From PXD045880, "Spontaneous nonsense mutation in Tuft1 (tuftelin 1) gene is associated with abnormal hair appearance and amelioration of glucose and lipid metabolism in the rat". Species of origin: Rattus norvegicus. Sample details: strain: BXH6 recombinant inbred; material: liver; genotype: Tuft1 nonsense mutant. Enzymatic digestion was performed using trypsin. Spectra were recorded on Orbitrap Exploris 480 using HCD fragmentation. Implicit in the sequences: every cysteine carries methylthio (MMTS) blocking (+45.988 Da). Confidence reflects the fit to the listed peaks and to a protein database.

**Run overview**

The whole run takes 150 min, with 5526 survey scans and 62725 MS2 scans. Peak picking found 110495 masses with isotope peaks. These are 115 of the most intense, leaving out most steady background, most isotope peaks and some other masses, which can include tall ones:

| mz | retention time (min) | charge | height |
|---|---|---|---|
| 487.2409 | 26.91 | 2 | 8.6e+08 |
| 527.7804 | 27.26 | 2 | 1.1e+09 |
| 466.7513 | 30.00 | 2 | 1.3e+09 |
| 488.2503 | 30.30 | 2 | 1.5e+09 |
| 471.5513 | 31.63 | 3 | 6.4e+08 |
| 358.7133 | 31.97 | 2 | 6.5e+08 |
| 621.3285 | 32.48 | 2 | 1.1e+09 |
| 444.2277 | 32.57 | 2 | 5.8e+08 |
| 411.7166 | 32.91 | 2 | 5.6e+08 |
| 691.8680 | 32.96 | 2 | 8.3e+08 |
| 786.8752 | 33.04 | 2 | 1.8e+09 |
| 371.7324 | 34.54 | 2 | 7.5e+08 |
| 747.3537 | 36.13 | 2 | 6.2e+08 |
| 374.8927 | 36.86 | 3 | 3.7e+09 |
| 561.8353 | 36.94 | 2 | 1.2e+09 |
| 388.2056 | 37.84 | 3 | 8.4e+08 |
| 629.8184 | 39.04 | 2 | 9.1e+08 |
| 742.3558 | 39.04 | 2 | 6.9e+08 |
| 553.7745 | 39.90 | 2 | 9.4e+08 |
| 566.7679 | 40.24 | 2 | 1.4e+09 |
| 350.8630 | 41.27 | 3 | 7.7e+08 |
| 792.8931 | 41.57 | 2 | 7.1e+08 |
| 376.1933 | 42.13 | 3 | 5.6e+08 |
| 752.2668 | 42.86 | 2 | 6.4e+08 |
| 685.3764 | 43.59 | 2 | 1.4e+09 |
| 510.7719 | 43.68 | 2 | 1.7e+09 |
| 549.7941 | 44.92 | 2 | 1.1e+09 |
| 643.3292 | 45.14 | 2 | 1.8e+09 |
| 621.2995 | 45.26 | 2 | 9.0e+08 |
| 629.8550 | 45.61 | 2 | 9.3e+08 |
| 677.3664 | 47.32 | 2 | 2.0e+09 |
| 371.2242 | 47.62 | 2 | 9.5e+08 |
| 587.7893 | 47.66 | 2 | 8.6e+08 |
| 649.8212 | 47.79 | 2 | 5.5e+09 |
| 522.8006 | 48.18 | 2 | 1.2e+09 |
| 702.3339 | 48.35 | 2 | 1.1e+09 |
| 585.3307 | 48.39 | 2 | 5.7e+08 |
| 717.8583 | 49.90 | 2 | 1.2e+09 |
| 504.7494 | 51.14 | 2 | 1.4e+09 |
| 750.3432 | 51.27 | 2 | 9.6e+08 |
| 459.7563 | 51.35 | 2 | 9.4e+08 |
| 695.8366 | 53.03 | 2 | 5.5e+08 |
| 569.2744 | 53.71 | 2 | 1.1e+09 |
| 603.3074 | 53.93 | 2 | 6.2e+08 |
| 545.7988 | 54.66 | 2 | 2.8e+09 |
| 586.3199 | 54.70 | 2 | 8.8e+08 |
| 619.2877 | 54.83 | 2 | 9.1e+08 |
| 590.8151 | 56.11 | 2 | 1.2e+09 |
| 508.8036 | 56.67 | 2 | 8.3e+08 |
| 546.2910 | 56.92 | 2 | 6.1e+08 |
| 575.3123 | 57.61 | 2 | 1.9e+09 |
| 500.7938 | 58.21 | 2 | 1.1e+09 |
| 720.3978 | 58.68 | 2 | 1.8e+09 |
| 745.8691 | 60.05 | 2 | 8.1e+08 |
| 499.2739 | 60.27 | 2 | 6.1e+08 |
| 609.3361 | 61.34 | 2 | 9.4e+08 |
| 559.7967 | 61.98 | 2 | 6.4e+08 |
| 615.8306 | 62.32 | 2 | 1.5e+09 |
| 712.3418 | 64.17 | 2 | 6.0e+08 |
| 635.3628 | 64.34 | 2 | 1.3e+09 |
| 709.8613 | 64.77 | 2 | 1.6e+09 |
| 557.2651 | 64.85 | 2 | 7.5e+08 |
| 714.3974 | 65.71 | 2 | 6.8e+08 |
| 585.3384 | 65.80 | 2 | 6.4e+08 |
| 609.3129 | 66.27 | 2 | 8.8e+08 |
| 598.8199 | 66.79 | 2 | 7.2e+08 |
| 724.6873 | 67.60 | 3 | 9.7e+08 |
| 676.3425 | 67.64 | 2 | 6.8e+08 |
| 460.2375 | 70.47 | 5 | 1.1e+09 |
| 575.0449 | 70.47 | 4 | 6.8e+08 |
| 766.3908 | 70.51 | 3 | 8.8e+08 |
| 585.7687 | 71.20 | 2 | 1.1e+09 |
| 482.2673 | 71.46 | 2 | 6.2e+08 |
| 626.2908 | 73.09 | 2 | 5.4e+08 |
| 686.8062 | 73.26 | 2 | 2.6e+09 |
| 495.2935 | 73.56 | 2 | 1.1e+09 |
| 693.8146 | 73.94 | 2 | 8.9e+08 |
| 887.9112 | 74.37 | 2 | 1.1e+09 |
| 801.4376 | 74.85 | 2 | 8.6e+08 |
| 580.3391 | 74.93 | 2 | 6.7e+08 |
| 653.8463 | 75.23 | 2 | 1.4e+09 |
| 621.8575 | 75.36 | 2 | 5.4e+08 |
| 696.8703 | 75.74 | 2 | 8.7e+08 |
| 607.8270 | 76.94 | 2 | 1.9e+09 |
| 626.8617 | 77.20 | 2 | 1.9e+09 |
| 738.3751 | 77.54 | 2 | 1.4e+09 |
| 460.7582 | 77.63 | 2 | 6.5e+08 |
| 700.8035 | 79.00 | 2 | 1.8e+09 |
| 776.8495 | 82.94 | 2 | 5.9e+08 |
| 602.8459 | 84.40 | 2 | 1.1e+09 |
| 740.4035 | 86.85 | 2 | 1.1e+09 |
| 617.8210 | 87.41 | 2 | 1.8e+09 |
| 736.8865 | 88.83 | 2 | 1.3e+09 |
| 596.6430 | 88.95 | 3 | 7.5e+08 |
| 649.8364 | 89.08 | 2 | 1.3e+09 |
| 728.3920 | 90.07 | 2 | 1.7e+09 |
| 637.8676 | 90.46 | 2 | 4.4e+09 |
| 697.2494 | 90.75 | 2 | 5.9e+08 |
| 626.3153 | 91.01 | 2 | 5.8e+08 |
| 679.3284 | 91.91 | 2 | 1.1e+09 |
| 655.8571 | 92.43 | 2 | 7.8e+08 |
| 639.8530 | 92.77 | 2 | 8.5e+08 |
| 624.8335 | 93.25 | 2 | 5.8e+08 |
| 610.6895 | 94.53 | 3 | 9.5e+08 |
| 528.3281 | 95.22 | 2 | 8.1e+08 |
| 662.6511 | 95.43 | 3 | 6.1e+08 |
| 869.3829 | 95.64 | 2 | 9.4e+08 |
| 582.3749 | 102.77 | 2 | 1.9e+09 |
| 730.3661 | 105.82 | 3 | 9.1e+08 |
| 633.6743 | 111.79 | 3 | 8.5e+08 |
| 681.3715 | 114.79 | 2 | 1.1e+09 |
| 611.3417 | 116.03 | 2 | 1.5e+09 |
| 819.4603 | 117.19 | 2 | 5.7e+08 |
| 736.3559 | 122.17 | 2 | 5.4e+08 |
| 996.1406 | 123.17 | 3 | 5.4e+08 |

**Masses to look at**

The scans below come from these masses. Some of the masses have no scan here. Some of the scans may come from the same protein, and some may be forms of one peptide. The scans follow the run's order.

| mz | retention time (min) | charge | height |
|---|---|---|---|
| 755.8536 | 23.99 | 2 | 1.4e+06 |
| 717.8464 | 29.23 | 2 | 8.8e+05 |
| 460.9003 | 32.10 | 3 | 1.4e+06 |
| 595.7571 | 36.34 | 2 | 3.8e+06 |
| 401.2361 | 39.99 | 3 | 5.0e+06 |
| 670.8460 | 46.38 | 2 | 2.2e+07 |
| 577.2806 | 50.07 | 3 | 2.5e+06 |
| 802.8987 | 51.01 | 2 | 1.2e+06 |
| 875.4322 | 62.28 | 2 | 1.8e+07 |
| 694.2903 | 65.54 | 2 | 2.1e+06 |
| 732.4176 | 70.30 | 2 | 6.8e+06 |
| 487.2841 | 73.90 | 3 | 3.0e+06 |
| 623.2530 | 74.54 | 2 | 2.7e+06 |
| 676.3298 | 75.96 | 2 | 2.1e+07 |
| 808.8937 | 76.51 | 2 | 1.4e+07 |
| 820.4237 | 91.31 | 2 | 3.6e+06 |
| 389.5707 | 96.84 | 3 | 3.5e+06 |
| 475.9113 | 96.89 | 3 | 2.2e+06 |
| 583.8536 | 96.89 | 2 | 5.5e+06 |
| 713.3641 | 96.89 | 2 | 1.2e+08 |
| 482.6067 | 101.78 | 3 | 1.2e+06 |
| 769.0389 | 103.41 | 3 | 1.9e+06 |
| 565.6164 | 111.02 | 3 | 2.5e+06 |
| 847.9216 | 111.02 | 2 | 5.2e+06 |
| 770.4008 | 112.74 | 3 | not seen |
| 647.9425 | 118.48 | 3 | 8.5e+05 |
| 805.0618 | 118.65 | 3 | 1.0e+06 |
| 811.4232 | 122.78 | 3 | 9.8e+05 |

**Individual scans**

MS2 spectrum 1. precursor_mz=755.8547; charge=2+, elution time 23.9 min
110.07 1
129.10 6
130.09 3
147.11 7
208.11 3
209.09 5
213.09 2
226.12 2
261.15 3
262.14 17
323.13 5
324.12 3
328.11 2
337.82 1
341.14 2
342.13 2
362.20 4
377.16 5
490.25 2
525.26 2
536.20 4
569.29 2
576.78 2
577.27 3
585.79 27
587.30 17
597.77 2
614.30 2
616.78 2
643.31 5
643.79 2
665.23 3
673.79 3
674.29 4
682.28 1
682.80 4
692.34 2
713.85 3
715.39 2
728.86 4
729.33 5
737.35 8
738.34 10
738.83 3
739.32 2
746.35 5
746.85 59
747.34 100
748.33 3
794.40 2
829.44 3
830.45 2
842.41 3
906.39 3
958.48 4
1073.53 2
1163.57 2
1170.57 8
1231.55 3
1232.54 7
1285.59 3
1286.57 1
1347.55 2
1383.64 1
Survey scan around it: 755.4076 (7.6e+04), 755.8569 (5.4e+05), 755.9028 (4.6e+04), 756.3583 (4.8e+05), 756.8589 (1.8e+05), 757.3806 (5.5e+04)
Explained peaks: 147.11: y1 +K, 262.14: y2 +D, 377.16: y3 +D, 490.25: y4 +L, 587.30: y5 +P, 715.39: y6 +K, 829.44: y7 +N, 958.48: y8 +E, 1073.53: y9 +D, 1170.57: y10 +P, 585.79: y10(2+), 1285.59: y11 +D, 643.31: y11(2+), 226.12: b2 +QP, 341.14: b3 +D, 682.28: b6 +PDE, 682.80: b12(2+), 129.10: y1-H2O, 130.09: y1-NH3, 569.29: y5-H2O, 576.78: y10-H2O(2+), 577.27: y10-NH3(2+), 208.11: b2-H2O, 209.09: b2-NH3, 323.13: b3-H2O, 324.12: b3-NH3, 536.20: b5-NH3, 665.23: b6-NH3, 906.39: b8-H2O, 1231.55: b11-H2O, 1232.54: b11-NH3, 616.78: b11-NH3(2+), 1347.55: b12-NH3, 673.79: b12-H2O(2+), 674.29: b12-NH3(2+), 746.85: prec-H2O(2+), 747.34: prec-NH3(2+), 213.09: PD internal, 328.11: DPD internal, 342.13: PDE internal
Likeliest peptide: QPDPDENKPLDDK, near certain, 99%
Source protein: Calpastatin (Cast, P27321)

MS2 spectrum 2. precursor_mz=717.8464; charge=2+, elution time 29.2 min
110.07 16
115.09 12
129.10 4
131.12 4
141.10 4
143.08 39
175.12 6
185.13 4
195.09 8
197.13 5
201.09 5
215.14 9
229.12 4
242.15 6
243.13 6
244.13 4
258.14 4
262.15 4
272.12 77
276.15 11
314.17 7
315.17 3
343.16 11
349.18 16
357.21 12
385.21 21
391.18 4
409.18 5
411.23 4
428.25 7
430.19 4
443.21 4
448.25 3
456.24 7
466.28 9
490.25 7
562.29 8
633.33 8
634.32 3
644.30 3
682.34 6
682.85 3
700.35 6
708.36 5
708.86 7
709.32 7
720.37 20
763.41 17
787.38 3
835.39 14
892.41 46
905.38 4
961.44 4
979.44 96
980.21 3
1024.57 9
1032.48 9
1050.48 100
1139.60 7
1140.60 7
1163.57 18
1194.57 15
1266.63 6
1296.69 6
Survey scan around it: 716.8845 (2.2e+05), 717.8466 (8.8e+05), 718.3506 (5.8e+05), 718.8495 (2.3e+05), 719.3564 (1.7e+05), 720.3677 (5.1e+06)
Explained peaks: 175.12: y1 +R, 262.15: y2 +S, 349.18: y3 +S, 448.25: y4 +V, 562.29: y5 +N, 633.33: y6 +A, 720.37: y7 +S, 835.39: y8 +D, 892.41: y9 +G, 979.44: y10 +S, 1050.48: y11 +A, 1163.57: y12 +I, 143.08: b2 +AA, 272.12: b3 +E, 385.21: b4 +I, 456.24: b5 +A, 961.44: y10-H2O, 1032.48: y11-H2O, 115.09: a2, 244.13: a3, 357.21: a4, 428.25: a5, 709.32: prec-NH3(2+), 185.13: IA internal, 201.09: AE internal, 215.14: EI-CO internal, 243.13: EI internal, 314.17: AEI internal
Likeliest peptide: AAEIASGDSANVSSR, near certain, 99%
Source protein: Phosphatidylinositol 4,5-bisphosphate 3-kinase catalytic subunit beta isoform (Pik3cb, Q9Z1L0)

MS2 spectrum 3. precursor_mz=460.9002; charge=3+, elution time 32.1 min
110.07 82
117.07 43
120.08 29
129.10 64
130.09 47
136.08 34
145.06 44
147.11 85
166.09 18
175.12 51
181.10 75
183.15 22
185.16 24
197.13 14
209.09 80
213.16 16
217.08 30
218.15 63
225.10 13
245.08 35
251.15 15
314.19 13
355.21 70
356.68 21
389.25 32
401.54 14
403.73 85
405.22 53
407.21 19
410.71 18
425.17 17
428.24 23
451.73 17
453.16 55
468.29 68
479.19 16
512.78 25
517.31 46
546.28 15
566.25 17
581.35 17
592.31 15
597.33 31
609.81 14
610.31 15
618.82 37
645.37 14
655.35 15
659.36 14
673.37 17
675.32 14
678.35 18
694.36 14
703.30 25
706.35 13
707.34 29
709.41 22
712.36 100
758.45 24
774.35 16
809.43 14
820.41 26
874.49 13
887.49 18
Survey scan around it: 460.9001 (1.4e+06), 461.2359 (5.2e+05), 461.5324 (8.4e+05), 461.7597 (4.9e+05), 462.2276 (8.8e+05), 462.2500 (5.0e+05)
Explained peaks: 175.12: y1 +R, 389.25: y3 +TI, 517.31: y4 +Q, 645.37: y5 +Q, 758.45: y6 +L, 887.49: y7 +E, 512.78: y8(2+) +H, 618.82: y10(2+) +PD, 145.06: b2 +GS, 314.19: y5-H2O(2+), 609.81: y10-H2O(2+), 610.31: y10-NH3(2+), 117.07: a2, 479.19: PDHE internal, 110.07: imm(H)
Likeliest peptide: GSPDHELQQTIR, near certain, 99%
Source protein: Membrane-associated guanylate kinase, WW and PDZ domain-containing protein 1 (Magi1, Q4L1J4)

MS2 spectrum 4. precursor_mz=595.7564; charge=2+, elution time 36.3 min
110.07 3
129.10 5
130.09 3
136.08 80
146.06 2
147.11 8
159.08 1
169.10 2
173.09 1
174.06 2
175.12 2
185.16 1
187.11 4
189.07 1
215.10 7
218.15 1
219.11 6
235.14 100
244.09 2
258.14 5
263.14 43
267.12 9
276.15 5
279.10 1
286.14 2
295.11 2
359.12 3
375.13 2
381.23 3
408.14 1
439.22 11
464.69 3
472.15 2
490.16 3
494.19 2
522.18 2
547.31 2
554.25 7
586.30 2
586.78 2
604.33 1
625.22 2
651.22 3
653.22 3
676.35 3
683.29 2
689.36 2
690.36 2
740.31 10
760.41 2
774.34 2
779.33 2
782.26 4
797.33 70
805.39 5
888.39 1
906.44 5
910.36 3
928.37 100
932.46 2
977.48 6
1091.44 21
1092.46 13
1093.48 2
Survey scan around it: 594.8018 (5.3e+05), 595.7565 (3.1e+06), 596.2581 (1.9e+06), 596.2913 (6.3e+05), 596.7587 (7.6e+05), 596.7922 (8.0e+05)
Explained peaks: 147.11: y1 +K, 276.15: y2 +E, 439.22: y3 +Y, 554.25: y4 +D, 683.29: y5 +E, 740.31: y6 +G, 797.33: y7 +G, 928.37: y8 +M, 464.69: y8(2+), 1091.44: y9 +Y, 263.14: b2 +VY, 129.10: y1-H2O, 130.09: y1-NH3, 258.14: y2-H2O, 779.33: y7-H2O, 910.36: y8-H2O, 235.14: a2, 189.07: MG internal, 244.09: GGE internal, 267.12: YM-CO internal, 279.10: DY internal, 295.11: YM internal, 359.12: GGED internal, 375.13: MGGE internal, 408.14: EDY internal, 136.08: imm(Y)
Likeliest peptide: VYMGGEDYEK, near certain, 99%
Source protein: Similar to indolethylamine N-methyltransferase, isoform CRA_a (Inmt, A6K0X3)

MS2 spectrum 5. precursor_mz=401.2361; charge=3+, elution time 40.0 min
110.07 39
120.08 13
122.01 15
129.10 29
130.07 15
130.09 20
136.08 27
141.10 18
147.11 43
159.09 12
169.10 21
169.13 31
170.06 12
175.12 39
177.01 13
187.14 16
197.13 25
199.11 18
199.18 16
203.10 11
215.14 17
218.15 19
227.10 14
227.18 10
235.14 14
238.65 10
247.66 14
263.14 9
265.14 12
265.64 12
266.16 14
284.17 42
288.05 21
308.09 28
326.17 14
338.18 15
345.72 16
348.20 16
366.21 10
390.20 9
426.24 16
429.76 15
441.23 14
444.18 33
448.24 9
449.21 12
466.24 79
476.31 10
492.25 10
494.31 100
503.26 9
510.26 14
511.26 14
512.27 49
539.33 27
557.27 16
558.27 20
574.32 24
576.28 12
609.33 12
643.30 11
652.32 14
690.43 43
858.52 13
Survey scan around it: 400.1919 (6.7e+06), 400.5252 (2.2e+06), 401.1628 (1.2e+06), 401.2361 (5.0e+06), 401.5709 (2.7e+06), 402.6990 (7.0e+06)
Explained peaks: 147.11: y1 +K, 284.17: y2 +H, 494.31: y4 +PI, 247.66: y4(2+), 690.43: y6 +PV, 345.72: y6(2+), 858.52: y8 +PA, 429.76: y8(2+), 215.14: b2 +LT, 441.23: b4 +EP, 512.27: b5 +A, 609.33: b6 +P, 129.10: y1-H2O, 130.09: y1-NH3, 266.16: y2-H2O, 197.13: b2-H2O, 326.17: b3-H2O, 187.14: a2, 348.20: PIH internal, 110.07: imm(H)
Likeliest peptide: LTEPAPVPIHK, near certain, 99%
Source protein: Rab3 GTPase-activating protein catalytic subunit (Rab3gap1, F1LP59)

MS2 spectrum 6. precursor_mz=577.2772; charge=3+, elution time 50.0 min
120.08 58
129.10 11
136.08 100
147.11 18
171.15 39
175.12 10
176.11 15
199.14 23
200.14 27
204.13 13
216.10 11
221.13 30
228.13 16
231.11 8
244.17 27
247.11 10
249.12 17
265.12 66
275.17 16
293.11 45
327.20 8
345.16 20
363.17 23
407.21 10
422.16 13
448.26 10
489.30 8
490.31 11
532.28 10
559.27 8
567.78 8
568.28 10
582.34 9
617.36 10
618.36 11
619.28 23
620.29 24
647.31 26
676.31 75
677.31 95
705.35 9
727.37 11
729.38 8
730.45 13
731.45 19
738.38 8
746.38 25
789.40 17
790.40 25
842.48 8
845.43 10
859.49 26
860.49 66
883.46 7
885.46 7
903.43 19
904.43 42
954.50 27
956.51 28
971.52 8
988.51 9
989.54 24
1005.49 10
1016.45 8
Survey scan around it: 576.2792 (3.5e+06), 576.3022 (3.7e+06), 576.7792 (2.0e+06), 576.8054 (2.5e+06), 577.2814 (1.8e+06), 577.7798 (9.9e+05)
Explained peaks: 175.12: y1 +R, 532.28: y4 +QQT, 647.31: y5 +D, 746.38: y6 +V, 845.43: y7 +V
Likeliest peptide: MGQPSDPTAVVDQQTR, very likely, 90%
Source protein: Choline dehydrogenase, mitochondrial (Chdh, Q6UPE0)
Probable second peptide in the scan: FTNIGPDTMR (2+), giving 249.12: b2, 363.17: b3, 407.21: y3, 619.28: y5, 676.31: y6, 789.40: y7, 903.43: y8

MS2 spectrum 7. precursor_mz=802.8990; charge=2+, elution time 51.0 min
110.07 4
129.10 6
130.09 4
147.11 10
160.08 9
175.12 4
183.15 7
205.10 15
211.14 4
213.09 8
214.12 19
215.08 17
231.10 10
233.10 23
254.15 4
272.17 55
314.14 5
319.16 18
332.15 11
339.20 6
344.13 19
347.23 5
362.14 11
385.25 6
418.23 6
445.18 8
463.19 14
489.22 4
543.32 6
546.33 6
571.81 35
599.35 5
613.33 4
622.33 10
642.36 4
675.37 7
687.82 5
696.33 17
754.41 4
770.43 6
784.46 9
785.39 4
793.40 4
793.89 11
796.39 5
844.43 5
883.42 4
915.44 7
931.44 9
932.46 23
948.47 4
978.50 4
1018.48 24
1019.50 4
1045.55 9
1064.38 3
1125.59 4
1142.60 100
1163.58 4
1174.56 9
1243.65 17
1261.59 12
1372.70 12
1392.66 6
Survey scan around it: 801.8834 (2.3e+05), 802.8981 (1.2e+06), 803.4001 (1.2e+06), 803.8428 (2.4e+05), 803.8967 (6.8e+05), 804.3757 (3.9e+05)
Explained peaks: 147.11: y1 +K, 347.23: y3 +SI, 546.33: y5 +QA, 675.37: y6 +E, 932.46: y8 +QE, 1045.55: y9 +I, 1142.60: y10 +P, 571.81: y10(2+), 1243.65: y11 +T, 622.33: y11(2+), 1372.70: y12 +E, 233.10: b2 +MT, 362.14: b3 +E, 463.19: b4 +T, 129.10: y1-H2O, 130.09: y1-NH3, 915.44: y8-NH3, 613.33: y11-H2O(2+), 215.08: b2-H2O, 344.13: b3-H2O, 445.18: b4-H2O, 205.10: a2, 793.89: prec-H2O(2+), 183.15: PI-CO internal, 211.14: PI internal, 213.09: TE-H2O internal, 231.10: TE internal, 314.14: TET-H2O internal, 332.15: TET internal, 339.20: PIQ internal
Likeliest peptide: MTETPIQEEQASIK, near certain, 99%
Source protein: RAN binding protein 10 (Ranbp10, D3Z7Z5)

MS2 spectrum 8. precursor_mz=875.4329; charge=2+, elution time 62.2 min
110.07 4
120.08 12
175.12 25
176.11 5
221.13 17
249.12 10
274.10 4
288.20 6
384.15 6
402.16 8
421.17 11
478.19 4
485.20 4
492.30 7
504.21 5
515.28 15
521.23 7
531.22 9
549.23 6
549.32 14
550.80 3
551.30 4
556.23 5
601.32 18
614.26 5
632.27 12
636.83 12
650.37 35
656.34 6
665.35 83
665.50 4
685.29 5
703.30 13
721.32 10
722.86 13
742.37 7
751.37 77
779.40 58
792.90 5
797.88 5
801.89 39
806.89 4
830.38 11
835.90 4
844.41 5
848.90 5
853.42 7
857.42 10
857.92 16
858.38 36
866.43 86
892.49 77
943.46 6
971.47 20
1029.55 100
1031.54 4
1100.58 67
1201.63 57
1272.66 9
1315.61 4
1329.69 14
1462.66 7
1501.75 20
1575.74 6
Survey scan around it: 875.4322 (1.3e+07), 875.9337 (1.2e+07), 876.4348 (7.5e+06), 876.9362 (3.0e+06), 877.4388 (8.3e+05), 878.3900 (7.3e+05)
Explained peaks: 175.12: y1 +R, 288.20: y2 +I, 492.30: y4 +GF, 549.32: y5 +G, 650.37: y6 +T, 779.40: y7 +E, 892.49: y8 +L, 1029.55: y9 +H, 515.28: y9(2+), 1100.58: y10 +A, 550.80: y10(2+), 1201.63: y11 +T, 601.32: y11(2+), 1272.66: y12 +A, 636.83: y12(2+), 1329.69: y13 +G, 665.35: y13(2+), 722.86: y14(2+) +D, 1501.75: y15 +G, 751.37: y15(2+), 801.89: y16(2+) +T, 249.12: b2 +FT, 421.17: b4 +GD, 478.19: b5 +G, 549.23: b6 +A, 721.32: b8 +TA, 858.38: b9 +H, 971.47: b10 +L, 1315.61: b14, 1462.66: b15 +F, 1575.74: b16 +I, 656.34: y13-H2O(2+), 742.37: y15-H2O(2+), 792.90: y16-H2O(2+), 531.22: b6-H2O, 632.27: b7-H2O, 703.30: b8-H2O, 221.13: a2, 521.23: a6, 830.38: a9, 943.46: a10, 866.43: prec-H2O(2+), 274.10: TGD internal, 110.07: imm(H), 120.08: imm(F), 551.30: y10(2+) 13C
Likeliest peptide: FTGDGATAHLETGGFIR, near certain, 99%
Source protein: Choline dehydrogenase, mitochondrial (Chdh, Q6UPE0)

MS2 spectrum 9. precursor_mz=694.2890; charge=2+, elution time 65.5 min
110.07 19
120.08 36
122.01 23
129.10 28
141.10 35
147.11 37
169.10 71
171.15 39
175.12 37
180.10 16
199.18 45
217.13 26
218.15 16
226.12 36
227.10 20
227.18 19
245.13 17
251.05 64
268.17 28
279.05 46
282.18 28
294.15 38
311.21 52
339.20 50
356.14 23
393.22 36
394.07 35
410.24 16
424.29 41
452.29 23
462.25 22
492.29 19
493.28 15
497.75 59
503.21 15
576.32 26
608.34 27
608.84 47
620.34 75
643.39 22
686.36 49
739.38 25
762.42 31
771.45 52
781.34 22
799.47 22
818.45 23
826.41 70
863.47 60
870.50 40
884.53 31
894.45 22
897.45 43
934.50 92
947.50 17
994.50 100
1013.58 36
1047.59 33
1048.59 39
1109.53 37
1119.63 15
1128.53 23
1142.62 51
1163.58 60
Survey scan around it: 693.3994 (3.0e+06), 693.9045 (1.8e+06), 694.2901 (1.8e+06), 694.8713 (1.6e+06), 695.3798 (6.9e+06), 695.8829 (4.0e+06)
Explained peaks: 147.11: y1 +K, 218.15: y2 +A, 576.32: y5 +MQV, 739.38: y6 +Y, 826.41: y7 +S, 897.45: y8 +A, 994.50: y9 +P, 497.75: y9(2+), 1109.53: y10 +D, 279.05: b2 +CE, 394.07: b3 +D, 129.10: y1-H2O, 122.01: a1, 251.05: a2
Likeliest peptide: CEDPASYMQVAK, near certain, 99%
Source protein: Proton-coupled zinc antiporter SLC30A1 (Slc30a1, Q62720)
Probable second peptide in the scan: LGPALATGNVVVM(ox)K (2+), giving 268.17: b3, 294.15: y2, 339.20: b4, 393.22: y3, 452.29: b5, 492.29: y4, 762.42: y7, 863.47: y8, 934.50: y9, 1047.59: y10

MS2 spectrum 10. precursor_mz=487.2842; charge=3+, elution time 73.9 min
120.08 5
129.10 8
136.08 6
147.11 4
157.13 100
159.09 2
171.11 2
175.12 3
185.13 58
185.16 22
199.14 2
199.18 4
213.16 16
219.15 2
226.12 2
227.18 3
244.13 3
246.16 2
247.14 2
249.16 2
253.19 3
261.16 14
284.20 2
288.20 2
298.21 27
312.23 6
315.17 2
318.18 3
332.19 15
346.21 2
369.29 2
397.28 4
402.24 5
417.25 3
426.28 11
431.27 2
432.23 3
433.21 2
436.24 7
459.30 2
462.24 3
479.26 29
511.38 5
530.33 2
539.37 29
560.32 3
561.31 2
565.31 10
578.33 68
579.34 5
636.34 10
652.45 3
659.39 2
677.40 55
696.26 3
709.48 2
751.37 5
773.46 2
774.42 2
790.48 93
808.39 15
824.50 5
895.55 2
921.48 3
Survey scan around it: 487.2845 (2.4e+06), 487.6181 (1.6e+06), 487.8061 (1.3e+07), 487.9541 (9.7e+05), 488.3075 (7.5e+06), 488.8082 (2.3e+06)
Explained peaks: 175.12: y1 +R, 288.20: y2 +L, 402.24: y3 +N, 565.31: y4 +Y, 636.34: y5 +A, 751.37: y6 +D, 808.39: y7 +G, 921.48: y8 +L, 426.28: b4, 539.37: b5 +L, 652.45: b6 +L, 709.48: b7 +G, 824.50: b8 +D, 895.55: b9 +A, 136.08: imm(Y)
Likeliest peptide: RGVLLLGDAYNLR, near certain, 99%
Source protein: Squalene monooxygenase (Sqle, P52020)

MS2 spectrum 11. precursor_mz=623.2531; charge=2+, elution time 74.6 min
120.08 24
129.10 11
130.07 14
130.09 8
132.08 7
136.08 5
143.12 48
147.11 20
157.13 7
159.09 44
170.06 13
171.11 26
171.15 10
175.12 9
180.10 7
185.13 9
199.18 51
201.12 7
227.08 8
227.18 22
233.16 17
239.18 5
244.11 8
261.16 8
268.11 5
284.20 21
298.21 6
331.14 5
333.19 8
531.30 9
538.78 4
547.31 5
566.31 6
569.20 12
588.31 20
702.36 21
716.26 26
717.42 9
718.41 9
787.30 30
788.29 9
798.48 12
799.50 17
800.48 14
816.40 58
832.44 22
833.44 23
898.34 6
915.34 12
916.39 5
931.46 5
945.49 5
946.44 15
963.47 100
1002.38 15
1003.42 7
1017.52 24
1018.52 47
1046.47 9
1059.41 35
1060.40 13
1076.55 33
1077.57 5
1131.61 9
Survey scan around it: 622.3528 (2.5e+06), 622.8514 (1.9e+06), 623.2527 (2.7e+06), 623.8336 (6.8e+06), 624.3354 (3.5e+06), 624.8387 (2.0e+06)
Explained peaks: 175.12: y1 +R, 569.20: y4 +CNM, 716.26: y5 +F, 787.30: y6 +A, 1002.38: y8 +SQ, 1059.41: y9 +G, 244.11: b2 +WG, 331.14: b3 +S, 898.34: y7-NH3, 120.08: imm(F), 159.09: imm(W)
Likeliest peptide: WGSQAFCNMR, near certain, 99%
Source protein: Cytoplasmic aconitate hydratase (Aco1, Q63270)
Probable second peptide in the scan: GIIFNNGPTWK (2+), giving 147.11: y1, 171.11: b2, 284.20: b3, 333.19: y2, 588.31: y5, 702.36: y6, 816.40: y7, 963.47: y8, 1076.55: y9

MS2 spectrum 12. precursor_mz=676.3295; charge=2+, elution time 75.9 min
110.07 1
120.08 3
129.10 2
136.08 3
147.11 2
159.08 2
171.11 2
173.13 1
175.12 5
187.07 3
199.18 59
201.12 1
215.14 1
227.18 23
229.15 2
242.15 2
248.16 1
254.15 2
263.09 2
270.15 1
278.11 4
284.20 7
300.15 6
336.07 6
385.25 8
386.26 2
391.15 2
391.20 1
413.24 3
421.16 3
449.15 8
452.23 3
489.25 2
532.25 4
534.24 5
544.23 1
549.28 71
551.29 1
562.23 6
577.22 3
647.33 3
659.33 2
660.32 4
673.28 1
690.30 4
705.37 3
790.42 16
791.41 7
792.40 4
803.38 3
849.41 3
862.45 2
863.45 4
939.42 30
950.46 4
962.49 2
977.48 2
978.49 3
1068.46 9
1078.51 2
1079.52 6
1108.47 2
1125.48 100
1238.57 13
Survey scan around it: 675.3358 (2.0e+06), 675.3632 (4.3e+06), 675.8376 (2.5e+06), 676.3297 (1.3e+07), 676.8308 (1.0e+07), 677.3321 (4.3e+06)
Explained peaks: 175.12: y1 +R, 452.23: y4 +GGY, 549.28: y5 +P, 790.42: y7 +LQ, 939.42: y8 +C, 1068.46: y9 +E, 1125.48: y10 +G, 1238.57: y11 +L, 227.18: b2 +IL, 284.20: b3 +G, 413.24: b4 +E, 562.23: b5 +C, 803.38: b7 +LQ, 532.25: y5-NH3, 1108.47: y10-NH3, 544.23: b5-H2O, 199.18: a2, 534.24: a5, 159.08: GE-CO internal, 171.11: LG internal, 187.07: GE internal, 242.15: LQ internal, 263.09: CL internal, 278.11: GGY internal, 300.15: LGE internal, 336.07: GEC internal, 391.15: CLQ internal, 449.15: LGEC internal, 136.08: imm(Y)
Likeliest peptide: ILGECLQPGGYR, near certain, 99%
Source protein: Squalene monooxygenase (Sqle, P52020)

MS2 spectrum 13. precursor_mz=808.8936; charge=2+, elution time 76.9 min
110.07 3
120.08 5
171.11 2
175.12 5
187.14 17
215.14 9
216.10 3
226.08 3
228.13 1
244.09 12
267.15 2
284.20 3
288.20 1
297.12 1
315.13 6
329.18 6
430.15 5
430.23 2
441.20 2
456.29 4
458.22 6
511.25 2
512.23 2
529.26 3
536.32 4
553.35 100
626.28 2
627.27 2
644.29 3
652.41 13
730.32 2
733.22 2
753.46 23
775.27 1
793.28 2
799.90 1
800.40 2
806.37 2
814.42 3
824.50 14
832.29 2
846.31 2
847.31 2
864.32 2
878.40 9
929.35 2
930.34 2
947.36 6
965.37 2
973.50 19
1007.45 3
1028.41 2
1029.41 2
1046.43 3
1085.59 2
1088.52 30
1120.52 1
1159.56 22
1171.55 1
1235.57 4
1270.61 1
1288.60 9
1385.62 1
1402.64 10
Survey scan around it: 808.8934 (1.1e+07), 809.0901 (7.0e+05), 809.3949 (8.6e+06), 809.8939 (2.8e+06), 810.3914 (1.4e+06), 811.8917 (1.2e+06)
Explained peaks: 175.12: y1 +R, 288.20: y2 +I, 456.29: y4 +PA, 553.35: y5 +P, 652.41: y6 +V, 753.46: y7 +T, 824.50: y8 +A, 973.50: y9 +C, 1088.52: y10 +D, 1159.56: y11 +A, 1288.60: y12 +E, 1402.64: y13 +N, 215.14: b2 +TL, 329.18: b3 +N, 458.22: b4 +E, 529.26: b5 +A, 644.29: b6 +D, 793.28: b7 +C, 864.32: b8 +A, 965.37: b9 +T, 536.32: y5-NH3, 1385.62: y13-NH3, 441.20: b4-NH3, 511.25: b5-H2O, 512.23: b5-NH3, 626.28: b6-H2O, 627.27: b6-NH3, 846.31: b8-H2O, 947.36: b9-H2O, 1046.43: b10-H2O, 187.14: a2, 430.23: a4, 216.10: NE-CO internal, 226.08: NE-H2O internal, 228.13: LN internal, 244.09: NE internal, 297.12: NEA-H2O internal, 315.13: NEA internal, 430.15: NEAD internal
Likeliest peptide: TLNEADCATVPPAIR, near certain, 99%
Source protein: Succinate dehydrogenase [ubiquinone] flavoprotein subunit, mitochondrial (Sdha, Q920L2)

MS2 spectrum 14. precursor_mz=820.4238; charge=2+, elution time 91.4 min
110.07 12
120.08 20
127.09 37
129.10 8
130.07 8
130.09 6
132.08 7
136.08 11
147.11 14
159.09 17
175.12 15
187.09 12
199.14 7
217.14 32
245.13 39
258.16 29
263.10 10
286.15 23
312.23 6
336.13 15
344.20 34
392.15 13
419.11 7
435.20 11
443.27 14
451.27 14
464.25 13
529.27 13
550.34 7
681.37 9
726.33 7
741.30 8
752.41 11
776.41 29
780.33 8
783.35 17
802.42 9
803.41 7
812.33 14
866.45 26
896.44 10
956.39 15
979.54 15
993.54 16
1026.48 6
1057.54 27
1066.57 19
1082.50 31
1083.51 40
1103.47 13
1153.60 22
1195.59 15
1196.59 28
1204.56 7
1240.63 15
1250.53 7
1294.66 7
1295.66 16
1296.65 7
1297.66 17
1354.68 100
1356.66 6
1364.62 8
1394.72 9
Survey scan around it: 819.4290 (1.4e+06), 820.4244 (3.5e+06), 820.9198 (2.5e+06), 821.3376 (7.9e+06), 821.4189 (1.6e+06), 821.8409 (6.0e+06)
Explained peaks: 175.12: y1 +R, 451.27: y3 +YI, 550.34: y4 +V, 681.37: y5 +M, 752.41: y6 +A, 866.45: y7 +N, 979.54: y8 +L, 1066.57: y9 +S, 1153.60: y10 +S, 1240.63: y11 +S, 1297.66: y12 +G, 1354.68: y13 +G, 286.15: b2 +VW, 258.16: a2, 136.08: imm(Y), 159.09: imm(W)
Likeliest peptide: VWGGSSSLNAMVYIR, near certain, 99%
Source protein: Choline dehydrogenase, mitochondrial (Chdh, Q6UPE0)
Probable second peptide in the scan: MIVVLGEIGGTEEYK (2+), giving 147.11: y1, 245.13: b2, 344.20: b3, 443.27: b4, 726.33: y6, 783.35: y7, 896.44: y8, 1082.50: y10, 1195.59: y11, 1294.66: y12

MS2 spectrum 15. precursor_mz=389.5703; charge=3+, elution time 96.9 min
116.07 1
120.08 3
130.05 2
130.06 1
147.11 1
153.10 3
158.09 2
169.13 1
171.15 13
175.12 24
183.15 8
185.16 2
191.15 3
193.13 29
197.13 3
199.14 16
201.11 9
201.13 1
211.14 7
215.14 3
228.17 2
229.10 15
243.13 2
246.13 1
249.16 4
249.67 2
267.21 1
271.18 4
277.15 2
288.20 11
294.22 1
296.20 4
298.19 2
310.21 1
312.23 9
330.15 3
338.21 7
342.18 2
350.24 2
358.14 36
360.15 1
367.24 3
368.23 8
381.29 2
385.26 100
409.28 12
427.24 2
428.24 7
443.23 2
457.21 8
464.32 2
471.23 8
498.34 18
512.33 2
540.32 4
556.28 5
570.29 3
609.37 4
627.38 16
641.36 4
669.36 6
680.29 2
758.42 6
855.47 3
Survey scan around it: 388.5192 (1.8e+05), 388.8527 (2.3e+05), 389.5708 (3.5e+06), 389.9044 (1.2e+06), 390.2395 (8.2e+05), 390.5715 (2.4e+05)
Explained peaks: 175.12: y1 +R, 288.20: y2 +I, 385.26: y3 +P, 193.13: y3(2+), 498.34: y4 +L, 249.67: y4(2+), 627.38: y5 +E, 758.42: y6 +M, 855.47: y7 +P, 428.24: y7(2+), 199.14: b2 +VV, 312.23: b3 +L, 409.28: b4 +P, 540.32: b5 +M, 669.36: b6 +E, 158.09: y1-NH3, 271.18: y2-NH3, 367.24: y3-H2O, 368.23: y3-NH3, 609.37: y5-H2O, 294.22: b3-H2O, 171.15: a2, 381.29: a4, 512.33: a5, 183.15: LP-CO internal, 201.11: PM-CO internal, 211.14: LP internal, 215.14: EL-CO internal, 229.10: PM internal, 243.13: EL internal, 310.21: VLP internal, 342.18: LPM internal, 358.14: PME internal, 471.23: LPME internal
Likeliest peptide: VVLPMELPIR, near certain, 99%
Source protein: Cytochrome c oxidase subunit 2 (Mt-co2, P00406)

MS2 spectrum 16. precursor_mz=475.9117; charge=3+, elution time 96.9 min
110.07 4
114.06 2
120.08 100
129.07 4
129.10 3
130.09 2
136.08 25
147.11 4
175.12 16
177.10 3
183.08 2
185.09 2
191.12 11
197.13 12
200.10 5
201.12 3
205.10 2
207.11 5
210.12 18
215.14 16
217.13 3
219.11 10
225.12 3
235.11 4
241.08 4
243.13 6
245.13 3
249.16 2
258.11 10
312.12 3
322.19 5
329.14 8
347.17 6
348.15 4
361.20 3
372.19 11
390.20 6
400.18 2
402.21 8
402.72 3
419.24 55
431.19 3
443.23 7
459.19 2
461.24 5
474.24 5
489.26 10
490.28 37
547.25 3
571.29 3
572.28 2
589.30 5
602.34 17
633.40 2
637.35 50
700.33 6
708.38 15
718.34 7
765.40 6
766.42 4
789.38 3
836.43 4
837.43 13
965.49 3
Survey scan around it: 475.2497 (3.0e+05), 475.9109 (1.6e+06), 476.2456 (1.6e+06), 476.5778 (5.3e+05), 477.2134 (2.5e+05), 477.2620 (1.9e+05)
Explained peaks: 175.12: y1 +R, 322.19: y2 +F, 419.24: y3 +P, 210.12: y3(2+), 490.28: y4 +A, 637.35: y5 +F, 708.38: y6 +A, 837.43: y7 +E, 965.49: y8 +Q, 243.13: b2 +EI, 390.20: b3 +F, 461.24: b4 +A, 589.30: b5 +Q, 718.34: b6 +E, 789.38: b7 +A, 402.21: y3-NH3, 474.24: y8-H2O(2+), 225.12: b2-H2O, 372.19: b3-H2O, 443.23: b4-H2O, 571.29: b5-H2O, 700.33: b6-H2O, 215.14: a2, 191.12: FA-CO internal, 200.10: AQ internal, 217.13: PF-CO internal, 219.11: FA internal, 245.13: PF internal, 258.11: QE internal, 329.14: AQE internal, 347.17: FAQ internal, 348.15: EAF internal, 400.18: AQEA internal, 120.08: imm(F)
Likeliest peptide: EIFAQEAFAPFR, near certain, 99%
Source protein: Choline dehydrogenase, mitochondrial (Chdh, Q6UPE0)

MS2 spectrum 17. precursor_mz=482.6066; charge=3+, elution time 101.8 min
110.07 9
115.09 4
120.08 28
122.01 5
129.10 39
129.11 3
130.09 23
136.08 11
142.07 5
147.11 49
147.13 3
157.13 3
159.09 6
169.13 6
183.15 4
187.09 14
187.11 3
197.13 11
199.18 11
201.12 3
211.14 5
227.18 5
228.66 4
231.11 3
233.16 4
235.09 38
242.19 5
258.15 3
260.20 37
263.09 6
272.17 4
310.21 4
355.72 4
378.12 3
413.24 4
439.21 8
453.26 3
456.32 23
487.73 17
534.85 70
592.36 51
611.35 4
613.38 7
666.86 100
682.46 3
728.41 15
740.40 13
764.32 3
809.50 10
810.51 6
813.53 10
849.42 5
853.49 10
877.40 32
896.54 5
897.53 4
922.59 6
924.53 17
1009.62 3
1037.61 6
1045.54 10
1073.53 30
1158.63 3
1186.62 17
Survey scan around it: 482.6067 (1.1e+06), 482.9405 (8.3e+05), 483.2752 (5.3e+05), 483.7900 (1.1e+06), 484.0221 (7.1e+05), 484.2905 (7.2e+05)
Explained peaks: 147.11: y1 +K, 260.20: y2 +L, 456.32: y4 +PV, 228.66: y4(2+), 813.53: y7 +PFL, 534.85: y9(2+) +VR, 592.36: y10(2+) +D, 666.86: y11(2+) +C, 263.09: b2 +LC, 378.12: b3 +D, 877.40: b7, 439.21: b7(2+), 1186.62: b10 +LPV, 129.10: y1-H2O, 130.09: y1-NH3, 242.19: y2-H2O, 235.09: a2, 849.42: a7, 169.13: PV-CO internal, 183.15: LP-CO internal, 197.13: PV internal, 211.14: LP internal, 310.21: LPV internal, 120.08: imm(F), 129.11: imm(R)
Likeliest peptide: LCDVRPFLPVLK, near certain, 99%
Source protein: Phosphatidylinositol 4,5-bisphosphate 3-kinase catalytic subunit beta isoform (Pik3cb, Q9Z1L0)

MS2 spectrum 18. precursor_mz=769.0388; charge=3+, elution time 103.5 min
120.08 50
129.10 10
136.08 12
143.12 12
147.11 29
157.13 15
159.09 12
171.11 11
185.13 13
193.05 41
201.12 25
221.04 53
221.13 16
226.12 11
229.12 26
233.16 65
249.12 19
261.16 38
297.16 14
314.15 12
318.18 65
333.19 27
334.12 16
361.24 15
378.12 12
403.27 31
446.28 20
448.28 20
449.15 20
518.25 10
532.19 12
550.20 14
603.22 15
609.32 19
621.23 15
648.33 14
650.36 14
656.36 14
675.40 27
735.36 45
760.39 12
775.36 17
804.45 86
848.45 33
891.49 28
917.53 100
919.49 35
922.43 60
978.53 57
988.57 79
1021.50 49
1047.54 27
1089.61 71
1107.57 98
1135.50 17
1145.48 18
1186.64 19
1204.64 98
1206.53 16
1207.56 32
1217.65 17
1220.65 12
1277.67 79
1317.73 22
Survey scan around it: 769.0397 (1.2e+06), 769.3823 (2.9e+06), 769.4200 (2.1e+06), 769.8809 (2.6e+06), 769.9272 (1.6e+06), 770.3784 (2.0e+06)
Explained peaks: 333.19: y3 +GTR, 446.28: y4 +L, 648.33: y6 +DS, 735.36: y7 +S, 848.45: y8 +L, 919.49: y9 +A, 1047.54: y10 +Q, 229.12: b2 +VE, 1145.48: b10, 201.12: a2
Likeliest peptide: VEEEVMNDQALQALSDSLGTR, very likely, 90%
Source protein: Calpastatin (Cast, P27321)
Probable second peptide in the scan: ACIDTALENLSTLK (2+), giving 147.11: y1, 221.04: b2, 334.12: b3, 361.24: y3, 448.28: y4, 449.15: b4, 550.20: b5, 675.40: y6, 804.45: y7, 917.53: y8, 988.57: y9, 1089.61: y10, 1204.64: y11, 1317.73: y12

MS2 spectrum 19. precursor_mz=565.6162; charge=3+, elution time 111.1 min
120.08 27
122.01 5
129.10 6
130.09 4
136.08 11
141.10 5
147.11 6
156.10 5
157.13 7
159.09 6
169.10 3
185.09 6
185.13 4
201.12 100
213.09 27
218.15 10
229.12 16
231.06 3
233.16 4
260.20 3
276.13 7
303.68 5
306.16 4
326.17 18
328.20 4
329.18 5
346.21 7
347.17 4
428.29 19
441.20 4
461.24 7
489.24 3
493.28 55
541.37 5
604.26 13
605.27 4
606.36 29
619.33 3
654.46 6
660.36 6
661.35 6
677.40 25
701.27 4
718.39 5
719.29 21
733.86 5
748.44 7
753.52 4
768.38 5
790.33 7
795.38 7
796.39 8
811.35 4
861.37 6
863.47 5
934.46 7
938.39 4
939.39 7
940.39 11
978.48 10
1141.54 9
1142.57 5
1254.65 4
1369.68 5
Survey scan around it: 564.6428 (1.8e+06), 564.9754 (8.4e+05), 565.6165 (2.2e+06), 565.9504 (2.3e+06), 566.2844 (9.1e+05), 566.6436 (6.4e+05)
Explained peaks: 147.11: y1 +K, 218.15: y2 +A, 346.21: y3 +Q, 493.28: y4 +F, 606.36: y5 +I, 303.68: y5(2+), 677.40: y6 +A, 748.44: y7 +A, 863.47: y8 +D, 978.48: y9 +D, 1141.54: y10 +Y, 1254.65: y11 +L, 1369.68: y12 +D, 733.86: y13(2+) +P, 229.12: b2 +DI, 326.17: b3 +P, 441.20: b4 +D, 129.10: y1-H2O, 130.09: y1-NH3, 328.20: y3-H2O, 329.18: y3-NH3, 201.12: a2, 157.13: AI-CO internal, 185.09: PD-CO internal, 185.13: AI internal, 213.09: PD internal, 231.06: DD internal, 276.13: FQ internal, 347.17: FQA internal, 489.24: PDLY internal, 604.26: PDLYD internal, 719.29: PDLYDD internal, 120.08: imm(F), 136.08: imm(Y)
Likeliest peptide: DIPDLYDDAAIFQAK, near certain, 99%
Source protein: Squalene monooxygenase (Sqle, P52020)
Probable second peptide in the scan: RFGLEGCEVLIPALK (3+), giving 260.20: y2, 428.29: y4, 541.37: y5, 753.52: y7, 938.39: b8

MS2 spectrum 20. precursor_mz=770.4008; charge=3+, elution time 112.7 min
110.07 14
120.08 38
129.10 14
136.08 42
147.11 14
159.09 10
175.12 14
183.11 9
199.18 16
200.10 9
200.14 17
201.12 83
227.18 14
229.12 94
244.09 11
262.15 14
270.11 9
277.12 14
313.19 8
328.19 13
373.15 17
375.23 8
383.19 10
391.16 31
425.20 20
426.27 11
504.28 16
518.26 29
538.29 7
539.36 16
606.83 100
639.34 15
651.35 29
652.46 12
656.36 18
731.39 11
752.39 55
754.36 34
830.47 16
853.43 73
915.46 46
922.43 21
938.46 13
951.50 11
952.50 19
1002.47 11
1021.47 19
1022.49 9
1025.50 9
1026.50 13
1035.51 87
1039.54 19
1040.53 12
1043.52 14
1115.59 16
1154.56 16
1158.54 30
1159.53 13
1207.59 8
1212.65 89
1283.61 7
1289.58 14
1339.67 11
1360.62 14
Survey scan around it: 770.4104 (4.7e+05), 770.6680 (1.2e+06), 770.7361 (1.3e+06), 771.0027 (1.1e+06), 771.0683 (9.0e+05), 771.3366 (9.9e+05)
Explained peaks: 147.11: y1 +K, 425.20: y3 +YD, 538.29: y4 +I, 639.34: y5 +T, 754.36: y6 +D, 853.43: y7 +V, 952.50: y8 +V, 1039.54: y9 +S, 1154.56: y10 +D, 1283.61: y11 +E, 227.18: b2 +LL, 426.27: b4 +AQ, 539.36: b5 +L, 129.10: y1-H2O, 1339.67: b13-H2O, 199.18: a2, 313.19: LAQ internal, 136.08: imm(Y)
Likeliest peptide: LLAQLLGTSEEDSVVDTIYDK, near certain, 99%
Source protein: MYG1 exonuclease (Myg1, Q641W2)

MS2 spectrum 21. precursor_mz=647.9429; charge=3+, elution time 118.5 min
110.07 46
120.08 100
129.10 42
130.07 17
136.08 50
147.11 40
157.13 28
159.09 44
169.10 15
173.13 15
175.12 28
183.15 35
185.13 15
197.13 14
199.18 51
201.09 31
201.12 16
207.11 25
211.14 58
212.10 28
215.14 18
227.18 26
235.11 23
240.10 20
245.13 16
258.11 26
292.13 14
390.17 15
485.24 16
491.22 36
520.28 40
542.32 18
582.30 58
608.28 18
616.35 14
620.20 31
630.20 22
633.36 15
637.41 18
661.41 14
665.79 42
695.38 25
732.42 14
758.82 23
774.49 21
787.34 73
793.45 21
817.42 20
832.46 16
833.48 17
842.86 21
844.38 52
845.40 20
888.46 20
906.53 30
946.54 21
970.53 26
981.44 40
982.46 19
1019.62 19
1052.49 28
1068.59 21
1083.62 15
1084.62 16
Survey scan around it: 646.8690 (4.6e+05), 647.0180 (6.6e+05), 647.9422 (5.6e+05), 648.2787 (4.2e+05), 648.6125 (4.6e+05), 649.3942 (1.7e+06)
Explained peaks: 175.12: y1 +R, 582.30: y4 +PYF, 695.38: y5 +L, 844.38: y6 +C, 981.44: y7 +H, 491.22: y7(2+), 1052.49: y8 +A, 608.28: y9(2+) +Y, 665.79: y10(2+) +D, 758.82: y11(2+) +W, 787.34: y12(2+) +G, 240.10: b3 +(pyro)-QGA, 842.86: y13-H2O(2+), 212.10: a3, 183.15: LP-CO internal, 201.09: AE internal, 207.11: YA-CO internal, 211.14: LP internal, 235.11: YA internal, 258.11: GAE internal, 110.07: imm(H), 120.08: imm(F), 136.08: imm(Y), 159.09: imm(W)
Likeliest peptide: (pyro)-QGAEGWDYAHCLPYFR, near certain, 99%
Source protein: Choline dehydrogenase, mitochondrial (Chdh, Q6UPE0)

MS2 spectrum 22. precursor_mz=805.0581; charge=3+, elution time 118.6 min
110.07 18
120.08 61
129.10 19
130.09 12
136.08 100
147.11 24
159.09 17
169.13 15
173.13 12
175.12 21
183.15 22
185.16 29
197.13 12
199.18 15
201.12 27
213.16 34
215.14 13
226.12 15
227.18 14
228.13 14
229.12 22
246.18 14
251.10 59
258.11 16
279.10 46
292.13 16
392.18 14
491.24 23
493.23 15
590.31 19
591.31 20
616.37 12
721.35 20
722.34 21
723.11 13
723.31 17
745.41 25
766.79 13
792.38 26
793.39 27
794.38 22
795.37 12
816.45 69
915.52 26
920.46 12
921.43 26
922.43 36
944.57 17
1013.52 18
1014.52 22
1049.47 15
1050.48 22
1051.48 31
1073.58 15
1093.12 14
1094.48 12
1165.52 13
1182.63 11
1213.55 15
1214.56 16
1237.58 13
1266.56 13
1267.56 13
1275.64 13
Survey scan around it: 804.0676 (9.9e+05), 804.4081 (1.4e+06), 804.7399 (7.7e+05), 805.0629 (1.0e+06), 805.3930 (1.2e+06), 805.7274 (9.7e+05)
Explained peaks: 147.11: y1 +K, 246.18: y2 +V, 616.37: y5 +QEI, 745.41: y6 +E, 816.45: y7 +A, 915.52: y8 +V, 1073.58: y10 +GT, 1275.64: y12 +DS, 279.10: b2 +DY, 392.18: b3 +L, 493.23: b4 +T, 129.10: y1-H2O, 130.09: y1-NH3, 251.10: a2, 120.08: imm(F), 136.08: imm(Y)
Likeliest peptide: DYLTTFYSFDSGTVAEQEIVK, near certain, 99%
Source protein: Similar to indolethylamine N-methyltransferase, isoform CRA_a (Inmt, A6K0X3)

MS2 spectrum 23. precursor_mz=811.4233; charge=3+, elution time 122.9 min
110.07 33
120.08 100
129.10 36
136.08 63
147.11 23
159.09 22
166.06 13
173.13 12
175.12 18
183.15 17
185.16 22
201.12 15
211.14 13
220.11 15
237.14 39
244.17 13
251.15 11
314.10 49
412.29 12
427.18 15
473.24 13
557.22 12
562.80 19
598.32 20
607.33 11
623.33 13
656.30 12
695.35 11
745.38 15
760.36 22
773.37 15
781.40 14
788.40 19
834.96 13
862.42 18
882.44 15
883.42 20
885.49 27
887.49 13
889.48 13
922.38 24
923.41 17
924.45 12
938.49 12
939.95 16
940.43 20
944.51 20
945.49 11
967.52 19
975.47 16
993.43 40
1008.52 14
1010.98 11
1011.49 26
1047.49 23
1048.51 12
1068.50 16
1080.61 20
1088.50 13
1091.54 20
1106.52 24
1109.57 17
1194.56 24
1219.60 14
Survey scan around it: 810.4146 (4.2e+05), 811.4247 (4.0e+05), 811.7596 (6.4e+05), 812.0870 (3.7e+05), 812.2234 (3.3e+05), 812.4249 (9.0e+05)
Explained peaks: 147.11: y1 +K, 557.22: y5, 656.30: y6 +V, 993.43: y9 +AHE, 1106.52: y10 +L, 1219.60: y11 +L, 939.95: y18(2+), 975.47: y19(2+) +A, 1010.98: y20(2+) +A, 412.29: b4, 887.49: b9, 944.51: b10 +G, 607.33: b13(2+) +PTA, 129.10: y1-H2O, 1088.50: y10-H2O, 562.80: b12-H2O(2+), 598.32: b13-H2O(2+), 110.07: imm(H), 120.08: imm(F), 1011.49: y20(2+) 13C
Likeliest peptide: KGLIAAICAGPTALLAHEVGFGCK, very likely, 90%
Source protein: Parkinson disease protein 7 homolog (Park7, O88767)

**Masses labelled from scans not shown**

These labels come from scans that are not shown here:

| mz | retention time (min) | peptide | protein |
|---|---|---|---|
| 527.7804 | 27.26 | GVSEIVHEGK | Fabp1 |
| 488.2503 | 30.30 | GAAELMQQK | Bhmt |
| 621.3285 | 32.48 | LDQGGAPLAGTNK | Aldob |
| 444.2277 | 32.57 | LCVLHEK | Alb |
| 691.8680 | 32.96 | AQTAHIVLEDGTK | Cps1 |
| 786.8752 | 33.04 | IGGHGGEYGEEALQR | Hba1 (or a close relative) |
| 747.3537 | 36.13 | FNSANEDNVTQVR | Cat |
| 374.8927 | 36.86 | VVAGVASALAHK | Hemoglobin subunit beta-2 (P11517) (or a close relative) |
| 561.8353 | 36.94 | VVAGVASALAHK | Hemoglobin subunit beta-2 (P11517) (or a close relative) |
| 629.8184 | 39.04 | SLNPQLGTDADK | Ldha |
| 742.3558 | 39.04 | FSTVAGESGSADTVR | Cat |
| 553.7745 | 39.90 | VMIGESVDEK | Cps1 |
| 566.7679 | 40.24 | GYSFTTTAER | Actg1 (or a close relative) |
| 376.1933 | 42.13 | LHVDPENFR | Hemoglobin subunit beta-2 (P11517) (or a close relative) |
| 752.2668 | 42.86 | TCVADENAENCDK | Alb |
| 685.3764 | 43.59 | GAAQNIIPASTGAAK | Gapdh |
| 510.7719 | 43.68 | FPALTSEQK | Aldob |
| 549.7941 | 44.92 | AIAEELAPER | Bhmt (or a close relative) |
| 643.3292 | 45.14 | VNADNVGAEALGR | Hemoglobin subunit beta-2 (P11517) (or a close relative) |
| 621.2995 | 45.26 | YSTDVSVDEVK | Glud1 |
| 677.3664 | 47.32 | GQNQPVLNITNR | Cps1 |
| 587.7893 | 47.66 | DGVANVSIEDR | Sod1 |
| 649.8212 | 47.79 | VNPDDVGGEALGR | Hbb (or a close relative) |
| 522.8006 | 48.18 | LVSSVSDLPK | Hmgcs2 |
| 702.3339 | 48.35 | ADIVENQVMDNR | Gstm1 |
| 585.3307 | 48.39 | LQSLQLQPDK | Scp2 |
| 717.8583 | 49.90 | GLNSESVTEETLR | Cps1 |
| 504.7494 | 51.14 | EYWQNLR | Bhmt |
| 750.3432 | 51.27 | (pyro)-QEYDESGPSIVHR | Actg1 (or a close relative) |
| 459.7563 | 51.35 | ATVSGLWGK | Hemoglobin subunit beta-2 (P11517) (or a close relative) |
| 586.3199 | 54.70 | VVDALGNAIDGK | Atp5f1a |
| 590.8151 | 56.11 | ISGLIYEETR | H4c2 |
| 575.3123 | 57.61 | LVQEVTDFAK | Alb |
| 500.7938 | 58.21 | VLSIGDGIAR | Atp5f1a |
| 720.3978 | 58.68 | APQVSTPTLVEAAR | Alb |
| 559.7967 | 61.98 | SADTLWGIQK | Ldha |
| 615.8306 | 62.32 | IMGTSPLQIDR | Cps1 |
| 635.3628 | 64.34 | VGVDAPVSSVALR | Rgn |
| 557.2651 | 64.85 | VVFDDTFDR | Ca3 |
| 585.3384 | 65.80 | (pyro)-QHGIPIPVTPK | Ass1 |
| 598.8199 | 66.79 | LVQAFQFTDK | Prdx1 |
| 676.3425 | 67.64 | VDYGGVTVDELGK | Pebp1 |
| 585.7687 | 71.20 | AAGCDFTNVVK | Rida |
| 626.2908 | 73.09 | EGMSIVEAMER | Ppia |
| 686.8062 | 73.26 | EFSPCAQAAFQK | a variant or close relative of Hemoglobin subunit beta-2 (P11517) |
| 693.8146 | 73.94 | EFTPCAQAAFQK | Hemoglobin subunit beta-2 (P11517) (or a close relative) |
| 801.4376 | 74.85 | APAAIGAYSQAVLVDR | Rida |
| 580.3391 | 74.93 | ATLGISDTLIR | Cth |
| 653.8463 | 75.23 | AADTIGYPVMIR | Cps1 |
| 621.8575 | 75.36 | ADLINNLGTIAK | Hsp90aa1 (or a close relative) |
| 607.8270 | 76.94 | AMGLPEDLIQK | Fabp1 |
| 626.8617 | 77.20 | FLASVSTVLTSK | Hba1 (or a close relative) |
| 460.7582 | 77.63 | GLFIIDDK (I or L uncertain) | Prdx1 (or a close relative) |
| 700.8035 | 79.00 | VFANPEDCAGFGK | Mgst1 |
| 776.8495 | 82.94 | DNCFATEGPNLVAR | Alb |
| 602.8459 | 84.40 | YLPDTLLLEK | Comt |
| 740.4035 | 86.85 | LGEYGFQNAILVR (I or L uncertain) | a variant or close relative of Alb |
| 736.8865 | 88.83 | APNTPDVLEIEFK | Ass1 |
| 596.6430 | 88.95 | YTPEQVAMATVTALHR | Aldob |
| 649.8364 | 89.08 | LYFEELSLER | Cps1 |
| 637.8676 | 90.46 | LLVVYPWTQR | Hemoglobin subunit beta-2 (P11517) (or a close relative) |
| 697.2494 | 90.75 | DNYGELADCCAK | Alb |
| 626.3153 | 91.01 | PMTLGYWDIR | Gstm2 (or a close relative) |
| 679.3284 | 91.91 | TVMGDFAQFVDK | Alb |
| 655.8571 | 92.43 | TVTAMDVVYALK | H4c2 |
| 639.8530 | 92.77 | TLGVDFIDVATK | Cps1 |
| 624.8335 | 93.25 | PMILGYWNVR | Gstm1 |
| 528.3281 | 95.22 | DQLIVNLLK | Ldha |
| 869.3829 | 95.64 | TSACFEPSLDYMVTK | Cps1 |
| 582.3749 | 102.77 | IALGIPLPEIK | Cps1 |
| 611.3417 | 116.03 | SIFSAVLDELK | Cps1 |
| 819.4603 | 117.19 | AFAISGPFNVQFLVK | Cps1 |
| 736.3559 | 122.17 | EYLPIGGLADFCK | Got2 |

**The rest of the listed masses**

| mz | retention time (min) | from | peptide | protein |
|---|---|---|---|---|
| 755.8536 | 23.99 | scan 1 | QPDPDENKPLDDK | Cast |
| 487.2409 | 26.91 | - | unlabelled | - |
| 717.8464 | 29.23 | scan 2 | AAEIASGDSANVSSR | Pik3cb |
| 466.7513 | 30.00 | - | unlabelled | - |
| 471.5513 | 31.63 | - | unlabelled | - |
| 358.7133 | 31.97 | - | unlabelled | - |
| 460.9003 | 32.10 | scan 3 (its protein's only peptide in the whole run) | GSPDHELQQTIR | Magi1 (rests on one peptide) |
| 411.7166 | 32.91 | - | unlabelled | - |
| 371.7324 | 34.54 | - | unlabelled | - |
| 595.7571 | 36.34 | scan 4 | VYMGGEDYEK | Inmt |
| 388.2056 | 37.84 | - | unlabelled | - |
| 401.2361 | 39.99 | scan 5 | LTEPAPVPIHK | Rab3gap1 |
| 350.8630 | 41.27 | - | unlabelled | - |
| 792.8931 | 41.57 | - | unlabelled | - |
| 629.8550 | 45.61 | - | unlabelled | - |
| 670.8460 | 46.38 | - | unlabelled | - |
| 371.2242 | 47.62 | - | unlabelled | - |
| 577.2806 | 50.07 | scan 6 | MGQPSDPTAVVDQQTR | Chdh |
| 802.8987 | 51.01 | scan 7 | MTETPIQEEQASIK | Ranbp10 |
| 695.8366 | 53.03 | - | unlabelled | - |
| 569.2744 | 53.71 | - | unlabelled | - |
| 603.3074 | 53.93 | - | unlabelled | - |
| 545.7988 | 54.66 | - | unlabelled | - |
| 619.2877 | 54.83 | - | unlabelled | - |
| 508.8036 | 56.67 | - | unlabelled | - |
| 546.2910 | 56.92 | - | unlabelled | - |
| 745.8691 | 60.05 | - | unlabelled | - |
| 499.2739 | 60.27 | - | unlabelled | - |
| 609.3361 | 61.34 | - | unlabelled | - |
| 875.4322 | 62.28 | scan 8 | FTGDGATAHLETGGFIR | Chdh |
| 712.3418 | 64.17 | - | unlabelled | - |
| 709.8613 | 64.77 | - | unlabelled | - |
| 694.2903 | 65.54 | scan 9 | CEDPASYMQVAK | Slc30a1 |
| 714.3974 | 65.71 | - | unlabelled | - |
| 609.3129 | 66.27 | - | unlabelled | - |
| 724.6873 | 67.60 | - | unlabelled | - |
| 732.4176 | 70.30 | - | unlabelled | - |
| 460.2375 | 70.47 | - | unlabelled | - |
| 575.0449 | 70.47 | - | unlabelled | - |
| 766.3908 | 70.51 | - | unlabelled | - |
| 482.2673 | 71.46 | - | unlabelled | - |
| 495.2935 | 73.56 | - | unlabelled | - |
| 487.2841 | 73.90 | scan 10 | RGVLLLGDAYNLR | Sqle |
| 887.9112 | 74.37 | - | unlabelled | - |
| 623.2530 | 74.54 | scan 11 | WGSQAFCNMR | Aco1 |
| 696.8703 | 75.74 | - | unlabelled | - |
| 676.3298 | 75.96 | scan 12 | ILGECLQPGGYR | Sqle |
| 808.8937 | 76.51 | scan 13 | TLNEADCATVPPAIR | Sdha |
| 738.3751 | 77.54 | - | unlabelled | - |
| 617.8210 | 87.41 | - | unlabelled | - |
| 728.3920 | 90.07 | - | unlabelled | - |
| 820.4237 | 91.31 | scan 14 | VWGGSSSLNAMVYIR | Chdh |
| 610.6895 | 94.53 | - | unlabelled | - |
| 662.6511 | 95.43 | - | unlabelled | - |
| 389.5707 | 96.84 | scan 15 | VVLPMELPIR | Mt-co2 |
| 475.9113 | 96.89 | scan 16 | EIFAQEAFAPFR | Chdh |
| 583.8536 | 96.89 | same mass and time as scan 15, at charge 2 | VVLPMELPIR | Mt-co2 |
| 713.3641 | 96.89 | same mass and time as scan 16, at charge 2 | EIFAQEAFAPFR | Chdh |
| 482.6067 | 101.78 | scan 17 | LCDVRPFLPVLK | Pik3cb |
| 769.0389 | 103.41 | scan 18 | VEEEVMNDQALQALSDSLGTR | Cast |
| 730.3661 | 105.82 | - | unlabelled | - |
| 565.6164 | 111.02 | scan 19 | DIPDLYDDAAIFQAK | Sqle |
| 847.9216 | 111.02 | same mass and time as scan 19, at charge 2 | DIPDLYDDAAIFQAK | Sqle |
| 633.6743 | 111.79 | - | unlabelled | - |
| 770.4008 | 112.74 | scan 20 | LLAQLLGTSEEDSVVDTIYDK | Myg1 |
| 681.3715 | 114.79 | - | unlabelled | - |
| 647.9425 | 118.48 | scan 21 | (pyro)-QGAEGWDYAHCLPYFR | Chdh |
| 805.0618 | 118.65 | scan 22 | DYLTTFYSFDSGTVAEQEIVK | Inmt |
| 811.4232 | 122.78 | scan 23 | KGLIAAICAGPTALLAHEVGFGCK | Park7 |
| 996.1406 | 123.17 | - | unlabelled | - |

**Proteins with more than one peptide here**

- Scans 1 and 18: 2 peptides of Calpastatin (Cast, P27321). These scans cover residues 318-338 and 587-599 of its 713 residues.
- Scans 2 and 17: 2 peptides of Phosphatidylinositol 4,5-bisphosphate 3-kinase catalytic subunit beta isoform (Pik3cb, Q9Z1L0). These scans cover residues 99-110 and 515-529 of its 1070 residues.
- Scans 4 and 22: 2 peptides of Similar to indolethylamine N-methyltransferase, isoform CRA_a (Inmt, A6K0X3). These scans cover residues 5-14 and 20-40 of its 264 residues.
- Scans 6, 8, 14, 16 and 21: 5 peptides of Choline dehydrogenase, mitochondrial (Chdh, Q6UPE0). These scans cover residues 132-146, 158-173, 377-393, 476-487 and 523-538 of its 599 residues.
- Scans 10, 12 and 19: 3 peptides of Squalene monooxygenase (Sqle, P52020). These scans cover residues 161-172, 400-412 and 436-450 of its 573 residues.